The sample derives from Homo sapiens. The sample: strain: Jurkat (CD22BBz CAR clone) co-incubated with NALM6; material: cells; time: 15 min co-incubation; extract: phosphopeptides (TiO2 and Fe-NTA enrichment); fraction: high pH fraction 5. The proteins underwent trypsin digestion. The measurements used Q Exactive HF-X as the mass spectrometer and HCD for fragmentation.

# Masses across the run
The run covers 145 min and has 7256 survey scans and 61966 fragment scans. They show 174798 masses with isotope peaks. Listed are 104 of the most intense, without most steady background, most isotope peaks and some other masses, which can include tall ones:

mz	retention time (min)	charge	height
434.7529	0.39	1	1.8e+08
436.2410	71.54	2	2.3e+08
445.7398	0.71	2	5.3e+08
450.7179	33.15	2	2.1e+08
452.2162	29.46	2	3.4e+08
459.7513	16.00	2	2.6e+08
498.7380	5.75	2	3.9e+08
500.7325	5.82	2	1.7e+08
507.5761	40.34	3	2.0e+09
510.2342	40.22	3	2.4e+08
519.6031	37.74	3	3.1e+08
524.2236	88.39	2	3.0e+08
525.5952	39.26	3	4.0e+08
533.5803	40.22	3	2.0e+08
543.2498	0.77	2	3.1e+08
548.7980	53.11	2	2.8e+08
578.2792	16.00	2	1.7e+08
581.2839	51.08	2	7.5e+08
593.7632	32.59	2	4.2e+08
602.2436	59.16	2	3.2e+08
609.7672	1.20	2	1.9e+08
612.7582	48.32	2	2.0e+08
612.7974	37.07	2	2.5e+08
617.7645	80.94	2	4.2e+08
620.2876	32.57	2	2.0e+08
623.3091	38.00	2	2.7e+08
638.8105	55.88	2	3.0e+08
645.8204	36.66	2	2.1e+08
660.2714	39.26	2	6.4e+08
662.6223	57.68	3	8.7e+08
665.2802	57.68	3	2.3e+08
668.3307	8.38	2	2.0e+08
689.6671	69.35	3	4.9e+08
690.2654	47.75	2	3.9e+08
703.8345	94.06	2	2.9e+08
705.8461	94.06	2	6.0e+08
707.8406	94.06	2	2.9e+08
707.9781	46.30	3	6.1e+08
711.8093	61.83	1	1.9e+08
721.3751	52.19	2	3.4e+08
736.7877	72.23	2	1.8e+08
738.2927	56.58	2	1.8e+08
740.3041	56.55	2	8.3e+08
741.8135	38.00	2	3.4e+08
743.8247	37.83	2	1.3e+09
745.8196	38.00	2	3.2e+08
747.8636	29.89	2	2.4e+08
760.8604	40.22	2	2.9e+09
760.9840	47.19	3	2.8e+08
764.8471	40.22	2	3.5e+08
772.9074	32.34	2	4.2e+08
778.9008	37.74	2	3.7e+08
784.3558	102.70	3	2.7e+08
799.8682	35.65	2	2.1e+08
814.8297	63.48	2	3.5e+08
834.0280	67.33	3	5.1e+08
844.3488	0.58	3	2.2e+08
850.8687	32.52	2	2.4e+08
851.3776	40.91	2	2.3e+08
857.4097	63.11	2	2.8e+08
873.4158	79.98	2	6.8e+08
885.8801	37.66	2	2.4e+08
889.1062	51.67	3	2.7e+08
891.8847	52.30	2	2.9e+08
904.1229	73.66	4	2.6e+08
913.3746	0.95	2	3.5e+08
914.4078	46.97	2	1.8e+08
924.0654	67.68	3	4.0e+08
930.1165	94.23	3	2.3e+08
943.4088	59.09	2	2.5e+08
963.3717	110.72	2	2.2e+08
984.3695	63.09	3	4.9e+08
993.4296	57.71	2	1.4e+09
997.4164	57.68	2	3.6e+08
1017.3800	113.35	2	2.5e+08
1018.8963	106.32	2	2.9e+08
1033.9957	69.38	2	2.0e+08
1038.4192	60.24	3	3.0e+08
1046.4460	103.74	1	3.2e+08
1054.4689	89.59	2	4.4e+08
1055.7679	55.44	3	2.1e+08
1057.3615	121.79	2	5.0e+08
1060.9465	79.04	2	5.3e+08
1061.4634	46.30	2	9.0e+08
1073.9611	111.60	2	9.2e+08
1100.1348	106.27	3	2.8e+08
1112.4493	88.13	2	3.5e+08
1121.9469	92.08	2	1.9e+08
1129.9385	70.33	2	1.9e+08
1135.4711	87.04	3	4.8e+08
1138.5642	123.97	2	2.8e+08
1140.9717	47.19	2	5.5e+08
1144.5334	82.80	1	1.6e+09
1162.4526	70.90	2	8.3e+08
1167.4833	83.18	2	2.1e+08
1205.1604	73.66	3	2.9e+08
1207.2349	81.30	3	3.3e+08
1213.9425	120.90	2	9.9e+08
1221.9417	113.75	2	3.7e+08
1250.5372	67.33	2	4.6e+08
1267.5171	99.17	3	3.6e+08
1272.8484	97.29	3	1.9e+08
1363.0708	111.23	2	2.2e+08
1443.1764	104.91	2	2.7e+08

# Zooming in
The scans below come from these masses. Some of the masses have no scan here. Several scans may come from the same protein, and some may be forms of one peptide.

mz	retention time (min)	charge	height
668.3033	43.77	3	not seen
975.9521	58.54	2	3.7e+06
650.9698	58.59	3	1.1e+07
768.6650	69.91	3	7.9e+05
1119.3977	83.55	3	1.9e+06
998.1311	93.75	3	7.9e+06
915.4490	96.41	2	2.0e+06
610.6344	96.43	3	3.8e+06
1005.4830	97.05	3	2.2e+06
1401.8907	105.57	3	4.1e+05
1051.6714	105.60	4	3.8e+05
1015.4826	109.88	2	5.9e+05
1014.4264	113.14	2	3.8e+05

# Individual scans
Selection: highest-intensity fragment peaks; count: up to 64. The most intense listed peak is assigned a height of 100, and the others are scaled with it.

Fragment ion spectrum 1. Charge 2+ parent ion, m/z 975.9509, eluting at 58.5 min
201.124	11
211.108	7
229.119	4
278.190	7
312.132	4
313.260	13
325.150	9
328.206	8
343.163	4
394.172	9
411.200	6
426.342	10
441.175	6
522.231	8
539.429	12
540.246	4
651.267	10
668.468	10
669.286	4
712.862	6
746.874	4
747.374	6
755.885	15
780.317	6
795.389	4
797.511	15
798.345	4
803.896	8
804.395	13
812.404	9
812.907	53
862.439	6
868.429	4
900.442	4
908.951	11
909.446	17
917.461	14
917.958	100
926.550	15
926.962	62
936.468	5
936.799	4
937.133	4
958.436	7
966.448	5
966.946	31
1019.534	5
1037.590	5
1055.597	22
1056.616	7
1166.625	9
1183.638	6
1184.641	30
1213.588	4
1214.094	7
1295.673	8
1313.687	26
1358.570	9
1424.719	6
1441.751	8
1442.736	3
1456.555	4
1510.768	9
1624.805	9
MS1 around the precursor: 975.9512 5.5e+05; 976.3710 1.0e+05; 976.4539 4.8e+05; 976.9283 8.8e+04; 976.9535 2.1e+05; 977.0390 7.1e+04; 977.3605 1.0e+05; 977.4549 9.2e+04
Fragment assignments:
m/z 926.962: p-H3PO4²⁺
m/z 812.907: y13-H3PO4²⁺
m/z 966.946: p-H2O²⁺
m/z 1184.641: y9
m/z 1313.687: y10
m/z 1055.597: y8
m/z 926.550: y7
m/z 797.511: y6
m/z 755.885: y12-H3PO4²⁺
m/z 313.260: y2
m/z 539.429: y4
m/z 201.124: a2
m/z 668.468: y5
m/z 426.342: y3
m/z 1510.768: y12-H3PO4
m/z 325.150: b3-H2O
m/z 1624.805: y13-H3PO4
m/z 1166.625: y9-H2O
m/z 1295.673: y10-H2O
m/z 1441.751: y11
m/z 211.108: b2-H2O
m/z 1424.719: y11-NH3
m/z 862.439: y14-H3PO4²⁺
m/z 712.862: y11-NH3²⁺
m/z 1037.590: y8-H2O
m/z 229.119: b2
m/z 540.246: b5-H3PO4
m/z 669.286: b6-H3PO4
m/z 343.163: b3
Candidates, best first:
1. EVNS(+79.97)QEEEEEELLR(+6.02)K(+4.03) (confident)
Protein: BRCA1-A complex subunit RAP80 (UIMC1, Q96RL1)

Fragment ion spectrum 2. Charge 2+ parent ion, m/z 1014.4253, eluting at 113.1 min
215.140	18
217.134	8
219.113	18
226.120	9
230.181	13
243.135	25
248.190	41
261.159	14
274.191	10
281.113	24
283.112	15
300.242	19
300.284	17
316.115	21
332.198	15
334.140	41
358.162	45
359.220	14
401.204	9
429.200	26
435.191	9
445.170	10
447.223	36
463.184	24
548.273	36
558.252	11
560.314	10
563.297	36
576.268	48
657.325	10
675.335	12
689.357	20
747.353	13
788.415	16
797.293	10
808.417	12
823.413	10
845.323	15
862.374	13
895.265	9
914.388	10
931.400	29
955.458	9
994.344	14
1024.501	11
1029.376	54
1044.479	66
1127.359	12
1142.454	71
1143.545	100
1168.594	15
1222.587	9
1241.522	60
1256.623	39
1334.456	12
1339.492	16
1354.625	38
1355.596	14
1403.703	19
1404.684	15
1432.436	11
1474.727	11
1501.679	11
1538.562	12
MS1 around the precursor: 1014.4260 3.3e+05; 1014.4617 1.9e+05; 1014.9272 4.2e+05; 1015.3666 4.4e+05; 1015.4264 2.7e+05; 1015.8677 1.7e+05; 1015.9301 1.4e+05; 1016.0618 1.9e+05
Fragment assignments:
m/z 1142.454: y10-H3PO4
m/z 1241.522: y11-H3PO4
m/z 1029.376: y9-H3PO4
m/z 576.268: b5
m/z 358.162: b3
m/z 334.140: internal DAF
m/z 248.190: y2
m/z 1354.625: y12-H3PO4
m/z 447.223: internal DAFI
m/z 548.273: a5
m/z 563.297: y5
m/z 429.200: b4
m/z 243.135: b2
m/z 463.184: internal EDAF
m/z 316.115: internal EDA
m/z 689.357: b6
m/z 219.113: internal AF
m/z 215.140: a2
m/z 1339.492: y11
m/z 788.415: b7
m/z 332.198: internal AFI
m/z 845.323: y7
m/z 261.159: internal FI
m/z 359.220: y3-H2O
m/z 862.374: y8-H3PO4
m/z 230.181: y2-H2O
m/z 747.353: y7-H3PO4
m/z 1127.359: y9
m/z 1501.679: y13-H3PO4
m/z 558.252: b5-H2O
m/z 401.204: a4
Candidates, best first:
1. LEDAFIVIS(+79.97)DS(+79.97)DGEEPK(+4.03) (confident)
Protein: BRCA1-A complex subunit RAP80 (UIMC1, Q96RL1)

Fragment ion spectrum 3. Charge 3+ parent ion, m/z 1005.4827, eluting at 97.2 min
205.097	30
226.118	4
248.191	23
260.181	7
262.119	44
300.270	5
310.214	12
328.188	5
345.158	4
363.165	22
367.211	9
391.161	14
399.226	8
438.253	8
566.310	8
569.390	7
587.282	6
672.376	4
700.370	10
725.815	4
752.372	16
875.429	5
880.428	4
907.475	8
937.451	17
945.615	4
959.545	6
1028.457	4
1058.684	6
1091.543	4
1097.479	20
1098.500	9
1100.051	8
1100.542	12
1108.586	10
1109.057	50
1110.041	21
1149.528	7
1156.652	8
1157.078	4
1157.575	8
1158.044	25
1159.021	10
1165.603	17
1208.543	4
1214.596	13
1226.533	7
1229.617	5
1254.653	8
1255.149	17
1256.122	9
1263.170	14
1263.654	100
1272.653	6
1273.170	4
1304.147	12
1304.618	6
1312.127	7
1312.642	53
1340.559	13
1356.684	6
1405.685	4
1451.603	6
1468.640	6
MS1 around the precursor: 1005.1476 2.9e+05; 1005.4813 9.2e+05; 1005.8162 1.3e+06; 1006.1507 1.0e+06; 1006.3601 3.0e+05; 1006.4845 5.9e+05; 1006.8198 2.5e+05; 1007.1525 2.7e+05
Fragment assignments:
m/z 1263.654: y23-H3PO4²⁺
m/z 1312.642: y23²⁺
m/z 1109.057: y20-H3PO4²⁺
m/z 262.119: b3
m/z 205.097: b2
m/z 1158.044: y20²⁺
m/z 363.165: a4
m/z 1097.479: y10
m/z 1165.603: y21-H3PO4²⁺
m/z 937.451: y9
m/z 752.372: y7
m/z 391.161: b4
m/z 1214.596: y21²⁺
m/z 1340.559: y12
m/z 310.214: internal PVL
m/z 1304.147: y23-NH3²⁺
m/z 700.370: b7
m/z 367.211: y3
m/z 566.310: y5
m/z 438.253: y4
m/z 569.390: internal PVLPR(+6.02)
m/z 1226.533: y11
m/z 260.181: internal PR(+6.02)
m/z 1149.528: y20-NH3²⁺
m/z 1451.603: y13-NH3
m/z 1356.684: y25-H3PO4²⁺
m/z 1468.640: y13
m/z 587.282: b6
m/z 959.545: b9
m/z 672.376: a7
m/z 725.815: y13-H2O²⁺
m/z 880.428: y8
m/z 1405.685: y25²⁺
m/z 1028.457: y18²⁺
Candidates, best first:
1. GFGEPVLPR(+6.02)PPS(+79.97)LIQNEC(+57.02)GQGEQASEK(+4.03) (confident)
Protein: BRCA1-A complex subunit RAP80 (UIMC1, Q96RL1)

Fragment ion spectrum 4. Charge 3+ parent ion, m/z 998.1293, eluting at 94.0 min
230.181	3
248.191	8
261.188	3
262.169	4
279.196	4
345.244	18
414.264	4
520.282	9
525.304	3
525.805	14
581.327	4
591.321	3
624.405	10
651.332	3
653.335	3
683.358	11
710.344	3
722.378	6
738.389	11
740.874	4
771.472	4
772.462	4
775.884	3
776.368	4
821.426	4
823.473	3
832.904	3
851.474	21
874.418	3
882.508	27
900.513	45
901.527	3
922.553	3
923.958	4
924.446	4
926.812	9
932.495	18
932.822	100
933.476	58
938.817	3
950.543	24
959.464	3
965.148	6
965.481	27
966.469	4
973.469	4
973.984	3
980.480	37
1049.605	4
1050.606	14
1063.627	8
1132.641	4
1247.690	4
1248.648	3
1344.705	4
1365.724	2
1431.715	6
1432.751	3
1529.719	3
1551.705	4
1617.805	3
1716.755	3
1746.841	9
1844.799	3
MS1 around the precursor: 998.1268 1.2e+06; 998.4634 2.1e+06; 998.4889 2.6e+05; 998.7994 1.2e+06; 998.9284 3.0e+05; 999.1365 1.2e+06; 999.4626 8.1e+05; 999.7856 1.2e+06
Fragment assignments:
m/z 965.481: p-H3PO4³⁺
m/z 950.543: b8
m/z 851.474: b7
m/z 525.805: y9²⁺
m/z 1050.606: y9
m/z 683.358: y12²⁺
m/z 738.389: b6
m/z 520.282: b4
m/z 1063.627: b9
m/z 581.327: y10-H2O²⁺
m/z 740.874: y13²⁺
m/z 821.426: y7
m/z 279.196: y2
m/z 262.169: y2-NH3
m/z 1132.641: b10-H3PO4
m/z 261.188: y2-H2O
m/z 1844.799: b16-H3PO4
m/z 922.553: a8
m/z 832.904: y15-H3PO4²⁺
m/z 591.321: b5
m/z 1365.724: y12
Candidates, best first:
1. R(+6.02)LEDAFIVIS(+79.97)DS(+79.97)DGEEPK(+4.03)EENGLQK(+4.03) (confident)
Protein: BRCA1-A complex subunit RAP80 (UIMC1, Q96RL1)

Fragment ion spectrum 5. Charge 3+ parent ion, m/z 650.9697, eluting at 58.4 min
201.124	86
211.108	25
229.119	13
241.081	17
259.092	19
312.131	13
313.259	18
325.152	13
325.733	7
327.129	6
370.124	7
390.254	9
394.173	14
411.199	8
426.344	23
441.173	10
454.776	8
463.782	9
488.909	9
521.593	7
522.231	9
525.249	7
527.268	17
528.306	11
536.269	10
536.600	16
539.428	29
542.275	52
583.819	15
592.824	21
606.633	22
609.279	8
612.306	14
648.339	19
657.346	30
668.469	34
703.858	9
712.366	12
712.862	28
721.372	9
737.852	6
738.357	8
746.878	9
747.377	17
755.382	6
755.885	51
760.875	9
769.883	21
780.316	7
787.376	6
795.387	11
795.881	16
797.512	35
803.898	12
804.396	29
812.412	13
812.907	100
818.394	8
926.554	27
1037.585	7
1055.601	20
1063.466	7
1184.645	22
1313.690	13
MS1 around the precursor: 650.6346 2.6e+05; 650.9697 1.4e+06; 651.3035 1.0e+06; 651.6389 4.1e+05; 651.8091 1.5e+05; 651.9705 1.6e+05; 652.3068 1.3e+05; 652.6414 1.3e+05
Same neutral mass as scan 1, in a different charge state and at about the same time. Shared peaks include scan 1's y3, y4, y5, y6, y7, y8, y9 and y10.
Fragment assignments:
m/z 812.907: y13-H3PO4²⁺
m/z 201.124: a2
m/z 755.885: y12-H3PO4²⁺
m/z 797.512: y6
m/z 668.469: y5
m/z 657.346: y10²⁺
m/z 539.428: y4
m/z 712.862: y11-NH3²⁺
m/z 926.554: y7
m/z 211.108: b2-H2O
m/z 426.344: y3
m/z 1184.645: y9
m/z 592.824: y9²⁺
m/z 1055.601: y8
m/z 648.339: y10-H2O²⁺
m/z 259.092: internal EE
m/z 313.259: y2
m/z 241.081: internal EE-H2O
m/z 583.819: y9-H2O²⁺
m/z 325.152: b3-H2O
m/z 229.119: b2
m/z 1313.690: y10
m/z 712.366: y11-H2O²⁺
m/z 528.306: y8²⁺
m/z 463.782: y7²⁺
m/z 390.254: y6-H2O²⁺
m/z 721.372: y11²⁺
m/z 454.776: y7-H2O²⁺
m/z 325.733: y5-H2O²⁺
m/z 1037.585: y8-H2O
Candidates, best first:
1. EVNS(+79.97)QEEEEEELLR(+6.02)K(+4.03) (confident)
Protein: BRCA1-A complex subunit RAP80 (UIMC1, Q96RL1)

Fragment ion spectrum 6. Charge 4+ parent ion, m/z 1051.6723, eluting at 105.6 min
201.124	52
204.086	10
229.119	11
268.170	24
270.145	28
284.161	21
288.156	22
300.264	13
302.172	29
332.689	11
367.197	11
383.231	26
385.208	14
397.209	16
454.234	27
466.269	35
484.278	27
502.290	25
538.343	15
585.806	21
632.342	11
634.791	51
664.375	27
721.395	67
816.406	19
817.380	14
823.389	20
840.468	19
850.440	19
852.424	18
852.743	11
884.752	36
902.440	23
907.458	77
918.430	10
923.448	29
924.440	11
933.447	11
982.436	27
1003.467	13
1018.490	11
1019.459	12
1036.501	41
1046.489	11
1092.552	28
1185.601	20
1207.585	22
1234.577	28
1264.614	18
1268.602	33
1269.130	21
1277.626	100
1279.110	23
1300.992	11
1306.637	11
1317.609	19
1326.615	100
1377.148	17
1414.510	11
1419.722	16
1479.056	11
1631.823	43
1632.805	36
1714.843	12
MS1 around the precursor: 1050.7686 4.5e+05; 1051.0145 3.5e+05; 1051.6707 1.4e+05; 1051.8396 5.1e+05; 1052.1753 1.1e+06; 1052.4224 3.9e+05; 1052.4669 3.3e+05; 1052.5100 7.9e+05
Fragment assignments: no assignments
Candidates, best first: unidentified

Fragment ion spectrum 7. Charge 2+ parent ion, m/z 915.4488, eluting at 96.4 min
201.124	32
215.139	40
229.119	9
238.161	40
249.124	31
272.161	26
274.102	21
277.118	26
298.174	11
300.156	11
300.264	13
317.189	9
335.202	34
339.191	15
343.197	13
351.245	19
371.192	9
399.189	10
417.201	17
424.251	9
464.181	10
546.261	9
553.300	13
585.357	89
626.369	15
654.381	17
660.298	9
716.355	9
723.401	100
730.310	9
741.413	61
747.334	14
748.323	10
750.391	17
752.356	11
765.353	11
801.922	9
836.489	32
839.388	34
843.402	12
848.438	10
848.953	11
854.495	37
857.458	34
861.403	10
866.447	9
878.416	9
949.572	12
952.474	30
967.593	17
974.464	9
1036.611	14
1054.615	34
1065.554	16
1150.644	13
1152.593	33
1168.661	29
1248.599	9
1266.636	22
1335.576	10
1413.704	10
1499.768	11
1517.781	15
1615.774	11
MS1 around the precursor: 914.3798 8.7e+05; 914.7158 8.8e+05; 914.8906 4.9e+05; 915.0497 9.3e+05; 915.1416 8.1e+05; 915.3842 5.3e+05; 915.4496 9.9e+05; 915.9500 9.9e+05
Fragment assignments:
m/z 585.357: y5
m/z 741.413: y7-H3PO4
m/z 215.139: b2
m/z 238.161: y2
m/z 854.495: y8-H3PO4
m/z 839.388: y7
m/z 1054.615: y10-H3PO4
m/z 1152.593: y10
m/z 201.124: internal LS
m/z 952.474: y8
m/z 1168.661: y11-H3PO4
m/z 1266.636: y11
m/z 351.245: y3
m/z 417.201: b4
m/z 654.381: y6-H3PO4
m/z 1065.554: y9
m/z 1517.781: y14-H3PO4
m/z 747.334: b7-H2O
m/z 1615.774: y14
m/z 752.356: y6
m/z 399.189: b4-H2O
m/z 1413.704: y12
m/z 464.181: internal SDFN
m/z 861.403: b8-NH3
m/z 748.323: b7-NH3
m/z 546.261: b5-H2O
m/z 660.298: b6-H2O
Candidates, best first:
1. TLSDFNSLISS(+79.97)PHLGR(+6.02) (confident)
Protein: Tubby-related protein 4 (TULP4, Q9NRJ4)

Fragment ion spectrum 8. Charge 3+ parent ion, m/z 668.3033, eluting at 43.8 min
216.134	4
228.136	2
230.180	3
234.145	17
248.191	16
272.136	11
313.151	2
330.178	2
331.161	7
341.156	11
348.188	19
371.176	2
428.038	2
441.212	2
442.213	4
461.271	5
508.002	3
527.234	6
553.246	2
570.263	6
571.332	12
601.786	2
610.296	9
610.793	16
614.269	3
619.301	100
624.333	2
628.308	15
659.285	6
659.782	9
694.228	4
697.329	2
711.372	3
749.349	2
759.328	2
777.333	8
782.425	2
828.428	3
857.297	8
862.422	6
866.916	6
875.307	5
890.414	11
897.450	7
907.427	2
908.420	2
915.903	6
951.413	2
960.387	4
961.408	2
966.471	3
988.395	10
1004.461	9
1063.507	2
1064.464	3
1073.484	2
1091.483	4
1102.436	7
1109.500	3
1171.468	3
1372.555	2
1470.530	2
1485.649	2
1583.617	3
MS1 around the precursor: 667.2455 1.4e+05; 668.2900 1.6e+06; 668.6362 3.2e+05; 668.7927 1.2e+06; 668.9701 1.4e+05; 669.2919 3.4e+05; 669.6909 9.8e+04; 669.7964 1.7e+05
Fragment assignments: no assignments
Candidates, best first: unknown

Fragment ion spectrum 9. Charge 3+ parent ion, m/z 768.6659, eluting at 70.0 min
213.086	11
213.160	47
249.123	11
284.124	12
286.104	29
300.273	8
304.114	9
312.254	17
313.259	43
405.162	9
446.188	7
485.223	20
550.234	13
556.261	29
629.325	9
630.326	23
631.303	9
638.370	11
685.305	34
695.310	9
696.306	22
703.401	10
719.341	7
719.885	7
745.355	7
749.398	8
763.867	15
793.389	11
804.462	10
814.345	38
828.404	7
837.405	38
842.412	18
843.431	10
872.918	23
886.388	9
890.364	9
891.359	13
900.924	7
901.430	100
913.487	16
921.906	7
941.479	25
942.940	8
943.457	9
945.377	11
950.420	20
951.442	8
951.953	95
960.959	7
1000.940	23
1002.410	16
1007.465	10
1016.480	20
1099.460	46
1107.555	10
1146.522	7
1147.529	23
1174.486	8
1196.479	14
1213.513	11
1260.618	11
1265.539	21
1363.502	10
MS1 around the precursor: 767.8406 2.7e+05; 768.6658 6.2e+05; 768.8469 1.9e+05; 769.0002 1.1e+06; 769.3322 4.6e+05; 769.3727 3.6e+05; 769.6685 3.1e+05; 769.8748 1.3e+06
Fragment assignments:
m/z 901.430: y17-H3PO4²⁺
m/z 951.953: y18-H3PO4²⁺
m/z 1099.460: y10
m/z 837.405: y15-H3PO4²⁺
m/z 814.345: y7
m/z 685.305: y6
m/z 556.261: y5
m/z 286.104: b3-H2O
m/z 941.479: b9
m/z 1000.940: y18²⁺
m/z 872.918: y16-H3PO4²⁺
m/z 1265.539: y12-H3PO4
m/z 1016.480: y19-H3PO4²⁺
m/z 485.223: y4
m/z 950.420: y17²⁺
m/z 842.412: b8
m/z 913.487: a9
m/z 1002.410: y9
m/z 763.867: y14-H3PO4²⁺
m/z 550.234: y10²⁺
m/z 1107.555: b11-H3PO4
m/z 1363.502: y12
m/z 405.162: b4
m/z 304.114: b3
m/z 886.388: y15²⁺
m/z 921.906: y16²⁺
Candidates, best first:
1. SSETGAFR(+6.02)VPS(+79.97)PGMEEAGC(+57.02)SR(+6.02) (confident)
Protein: BRCA1-A complex subunit RAP80 (UIMC1, Q96RL1)

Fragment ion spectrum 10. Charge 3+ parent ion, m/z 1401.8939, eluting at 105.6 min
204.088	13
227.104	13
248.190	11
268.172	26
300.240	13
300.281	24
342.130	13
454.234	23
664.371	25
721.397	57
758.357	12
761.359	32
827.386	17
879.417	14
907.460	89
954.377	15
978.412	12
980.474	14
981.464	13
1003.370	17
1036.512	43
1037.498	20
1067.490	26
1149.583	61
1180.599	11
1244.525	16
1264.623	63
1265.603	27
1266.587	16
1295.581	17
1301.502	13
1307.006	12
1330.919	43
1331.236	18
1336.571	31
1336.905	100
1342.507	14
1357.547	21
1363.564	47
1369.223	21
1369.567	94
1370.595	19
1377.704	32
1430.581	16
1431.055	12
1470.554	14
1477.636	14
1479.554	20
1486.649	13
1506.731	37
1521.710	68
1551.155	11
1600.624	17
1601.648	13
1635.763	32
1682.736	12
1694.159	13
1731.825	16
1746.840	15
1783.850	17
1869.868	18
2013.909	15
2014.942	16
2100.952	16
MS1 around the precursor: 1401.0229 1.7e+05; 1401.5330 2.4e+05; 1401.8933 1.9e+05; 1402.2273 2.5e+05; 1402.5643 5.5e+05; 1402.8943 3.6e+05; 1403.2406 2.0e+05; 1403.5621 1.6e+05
Fragment assignments:
m/z 1369.567: p-H3PO4³⁺ M+1
m/z 907.460: y9
m/z 1264.623: y12
m/z 1149.583: y11
m/z 721.397: y7
m/z 1036.512: y10
m/z 1506.731: y14
m/z 1635.763: y15
m/z 1377.704: y13
m/z 268.172: y2
m/z 664.371: y6
m/z 454.234: y4
m/z 1369.223: p-H3PO4³⁺
m/z 1869.868: y17
m/z 1003.370: b18-H3PO4²⁺
m/z 1266.587: y25²⁺
m/z 1244.525: b11-H3PO4
m/z 2100.952: y20
m/z 2013.909: y19
m/z 1470.554: b26²⁺
m/z 978.412: b9-H3PO4
Candidates, best first:
1. GWDDGDTR(+6.02)S(+79.97)EHS(+79.97)YSESGASGSSFEELDLEGEGPLGESR(+6.02) (unlikely)
2. GWDDGDTR(+6.02)SEHS(+79.97)YS(+79.97)ESGASGSSFEELDLEGEGPLGESR(+6.02) (unlikely)
3. GWDDGDTR(+6.02)S(+79.97)EHSYS(+79.97)ESGASGSSFEELDLEGEGPLGESR(+6.02) (unlikely)
4. GWDDGDTR(+6.02)SEHS(+79.97)YSES(+79.97)GASGSSFEELDLEGEGPLGESR(+6.02) (unlikely)
Positional isomers that this scan does not fully resolve.
Protein: Testis-expressed protein 264 (TEX264, Q9Y6I9), if the peptide is right

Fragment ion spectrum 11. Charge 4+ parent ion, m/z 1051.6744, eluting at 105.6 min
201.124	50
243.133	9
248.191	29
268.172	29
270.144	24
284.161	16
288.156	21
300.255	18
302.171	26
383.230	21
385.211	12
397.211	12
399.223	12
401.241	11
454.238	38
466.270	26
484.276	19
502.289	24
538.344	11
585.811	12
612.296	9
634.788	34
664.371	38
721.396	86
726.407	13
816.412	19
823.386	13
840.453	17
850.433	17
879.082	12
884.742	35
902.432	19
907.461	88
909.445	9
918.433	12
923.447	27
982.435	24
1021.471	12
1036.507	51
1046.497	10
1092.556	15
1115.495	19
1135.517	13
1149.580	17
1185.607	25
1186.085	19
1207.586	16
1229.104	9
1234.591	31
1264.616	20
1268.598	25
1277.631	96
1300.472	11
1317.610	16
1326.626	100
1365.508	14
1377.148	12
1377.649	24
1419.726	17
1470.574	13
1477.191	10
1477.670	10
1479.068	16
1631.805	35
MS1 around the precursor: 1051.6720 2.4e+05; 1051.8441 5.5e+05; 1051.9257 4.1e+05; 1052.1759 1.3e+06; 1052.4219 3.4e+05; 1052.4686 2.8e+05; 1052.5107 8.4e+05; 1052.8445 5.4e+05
Fragment assignments: no assignments
Candidates, best first: no reliable match

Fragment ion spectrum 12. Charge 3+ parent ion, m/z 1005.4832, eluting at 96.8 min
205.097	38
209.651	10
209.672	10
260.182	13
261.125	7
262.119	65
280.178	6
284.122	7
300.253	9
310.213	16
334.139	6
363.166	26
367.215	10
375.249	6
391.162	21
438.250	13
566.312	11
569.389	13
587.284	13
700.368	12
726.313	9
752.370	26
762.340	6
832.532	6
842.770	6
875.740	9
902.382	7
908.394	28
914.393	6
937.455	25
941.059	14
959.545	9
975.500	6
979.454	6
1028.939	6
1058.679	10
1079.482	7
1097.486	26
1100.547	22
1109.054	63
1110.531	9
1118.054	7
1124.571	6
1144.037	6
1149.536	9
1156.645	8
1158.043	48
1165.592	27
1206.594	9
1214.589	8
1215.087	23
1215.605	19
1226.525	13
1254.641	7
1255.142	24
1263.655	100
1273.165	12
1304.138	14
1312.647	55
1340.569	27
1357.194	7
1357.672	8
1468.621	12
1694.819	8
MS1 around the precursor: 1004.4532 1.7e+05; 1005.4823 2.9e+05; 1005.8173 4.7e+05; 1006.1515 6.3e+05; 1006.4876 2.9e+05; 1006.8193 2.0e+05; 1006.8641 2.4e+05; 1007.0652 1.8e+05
Same precursor as scan 3 and at about the same time. Shared peaks include that scan's y9, y10, y11, y12, y13, y20²⁺, y21²⁺ and y23²⁺.
Fragment assignments:
m/z 1263.655: y23-H3PO4²⁺
m/z 262.119: b3
m/z 1109.054: y20-H3PO4²⁺
m/z 1312.647: y23²⁺
m/z 1158.043: y20²⁺
m/z 205.097: b2
m/z 1340.569: y12
m/z 1165.592: y21-H3PO4²⁺
m/z 752.370: y7
m/z 1097.486: y10
m/z 363.166: a4
m/z 937.455: y9
m/z 1215.087: y21²⁺ M+1
m/z 391.162: b4
m/z 310.213: internal PVL
m/z 1304.138: y23-NH3²⁺
m/z 1226.525: y11
m/z 260.182: internal PR(+6.02)
m/z 569.389: internal PVLPR(+6.02)
m/z 438.250: y4
m/z 587.284: b6
m/z 700.368: b7
m/z 1468.621: y13
m/z 566.312: y5
m/z 367.215: y3
m/z 1149.536: y20-NH3²⁺
m/z 959.545: b9
m/z 726.313: y13-NH3²⁺
m/z 1214.589: y21²⁺
m/z 1694.819: y15
m/z 1079.482: y10-H2O
m/z 284.122: internal GEP
m/z 334.139: internal FGE
m/z 979.454: y18-H3PO4²⁺
m/z 280.178: y2
Candidates, best first:
1. GFGEPVLPR(+6.02)PPS(+79.97)LIQNEC(+57.02)GQGEQASEK(+4.03) (confident)
Protein: BRCA1-A complex subunit RAP80 (UIMC1, Q96RL1)

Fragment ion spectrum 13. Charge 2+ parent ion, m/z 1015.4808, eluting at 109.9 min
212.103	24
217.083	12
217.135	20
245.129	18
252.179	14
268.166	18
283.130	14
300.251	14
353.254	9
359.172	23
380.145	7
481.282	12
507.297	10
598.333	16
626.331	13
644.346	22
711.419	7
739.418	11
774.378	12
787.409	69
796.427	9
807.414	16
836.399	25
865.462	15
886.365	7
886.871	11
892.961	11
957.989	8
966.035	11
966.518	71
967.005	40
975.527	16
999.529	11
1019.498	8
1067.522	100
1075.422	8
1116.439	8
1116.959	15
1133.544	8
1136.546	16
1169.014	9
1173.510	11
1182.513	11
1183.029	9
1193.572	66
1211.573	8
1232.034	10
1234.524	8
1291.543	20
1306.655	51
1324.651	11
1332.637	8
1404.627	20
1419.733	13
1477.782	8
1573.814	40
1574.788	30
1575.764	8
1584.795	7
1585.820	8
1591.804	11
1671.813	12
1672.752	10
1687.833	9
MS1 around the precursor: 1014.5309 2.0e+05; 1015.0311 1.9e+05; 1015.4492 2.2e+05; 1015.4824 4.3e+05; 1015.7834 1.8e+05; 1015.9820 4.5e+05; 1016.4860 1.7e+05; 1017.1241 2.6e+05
Fragment assignments:
m/z 1067.522: y9
m/z 787.409: y15-H3PO4²⁺
m/z 1193.572: y11-H3PO4
m/z 1306.655: y12-H3PO4
m/z 1573.814: y15-H3PO4
m/z 836.399: y15²⁺
m/z 212.103: internal PN
m/z 359.172: b3
m/z 644.346: y6
m/z 1291.543: y11
m/z 217.135: a2
m/z 1404.627: y12
m/z 268.166: internal PGL
m/z 245.129: b2
m/z 1136.546: y10-H3PO4
m/z 807.414: y7
m/z 598.333: a6
m/z 865.462: b9-H3PO4
m/z 252.179: y2
m/z 626.331: b6
m/z 1419.733: y13-H3PO4
m/z 481.282: y5
m/z 1671.813: y15
m/z 739.418: b7
m/z 892.961: y17-H3PO4²⁺
m/z 796.427: b8
m/z 1687.833: y16-H3PO4
m/z 1234.524: y10
m/z 711.419: a7
Candidates, best first:
1. FPNPGLLGS(+79.97)PYYYSAAAR(+6.02) (confident)
Protein: Paired box protein Pax-5 (PAX5, Q02548)

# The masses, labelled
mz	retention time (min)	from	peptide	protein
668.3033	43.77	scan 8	unassigned	-
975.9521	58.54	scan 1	EVNS(+79.97)QEEEEEELLR(+6.02)K(+4.03)	UIMC1
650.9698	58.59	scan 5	EVNS(+79.97)QEEEEEELLR(+6.02)K(+4.03)	UIMC1
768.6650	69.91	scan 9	SSETGAFR(+6.02)VPS(+79.97)PGMEEAGC(+57.02)SR(+6.02)	UIMC1
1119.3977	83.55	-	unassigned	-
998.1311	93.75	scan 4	R(+6.02)LEDAFIVIS(+79.97)DS(+79.97)DGEEPK(+4.03)EENGLQK(+4.03)	UIMC1
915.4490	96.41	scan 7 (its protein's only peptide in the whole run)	TLSDFNSLISS(+79.97)PHLGR(+6.02)	TULP4 (rests on one peptide)
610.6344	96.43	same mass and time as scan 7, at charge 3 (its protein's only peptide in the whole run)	TLSDFNSLISS(+79.97)PHLGR(+6.02)	TULP4 (rests on one peptide)
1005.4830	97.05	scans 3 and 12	GFGEPVLPR(+6.02)PPS(+79.97)LIQNEC(+57.02)GQGEQASEK(+4.03)	UIMC1
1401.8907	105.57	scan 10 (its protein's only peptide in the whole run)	GWDDGDTR(+6.02)S(+79.97)EHS(+79.97)YSESGASGSSFEELDLEGEGPLGESR(+6.02) (only a guess)	TEX264, if the peptide is right (rests on one peptide)
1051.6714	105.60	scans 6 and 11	unassigned	-
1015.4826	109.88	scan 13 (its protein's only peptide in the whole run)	FPNPGLLGS(+79.97)PYYYSAAAR(+6.02)	PAX5 (rests on one peptide)
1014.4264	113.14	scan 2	LEDAFIVIS(+79.97)DS(+79.97)DGEEPK(+4.03)	UIMC1

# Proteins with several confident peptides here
- Scans 1, 2, 3, 4, 5, 9 and 12: 5 peptides of BRCA1-A complex subunit RAP80 (UIMC1, Q96RL1). These scans cover residues 35-59, 98-112, 319-345 and 643-663 of its 719 residues.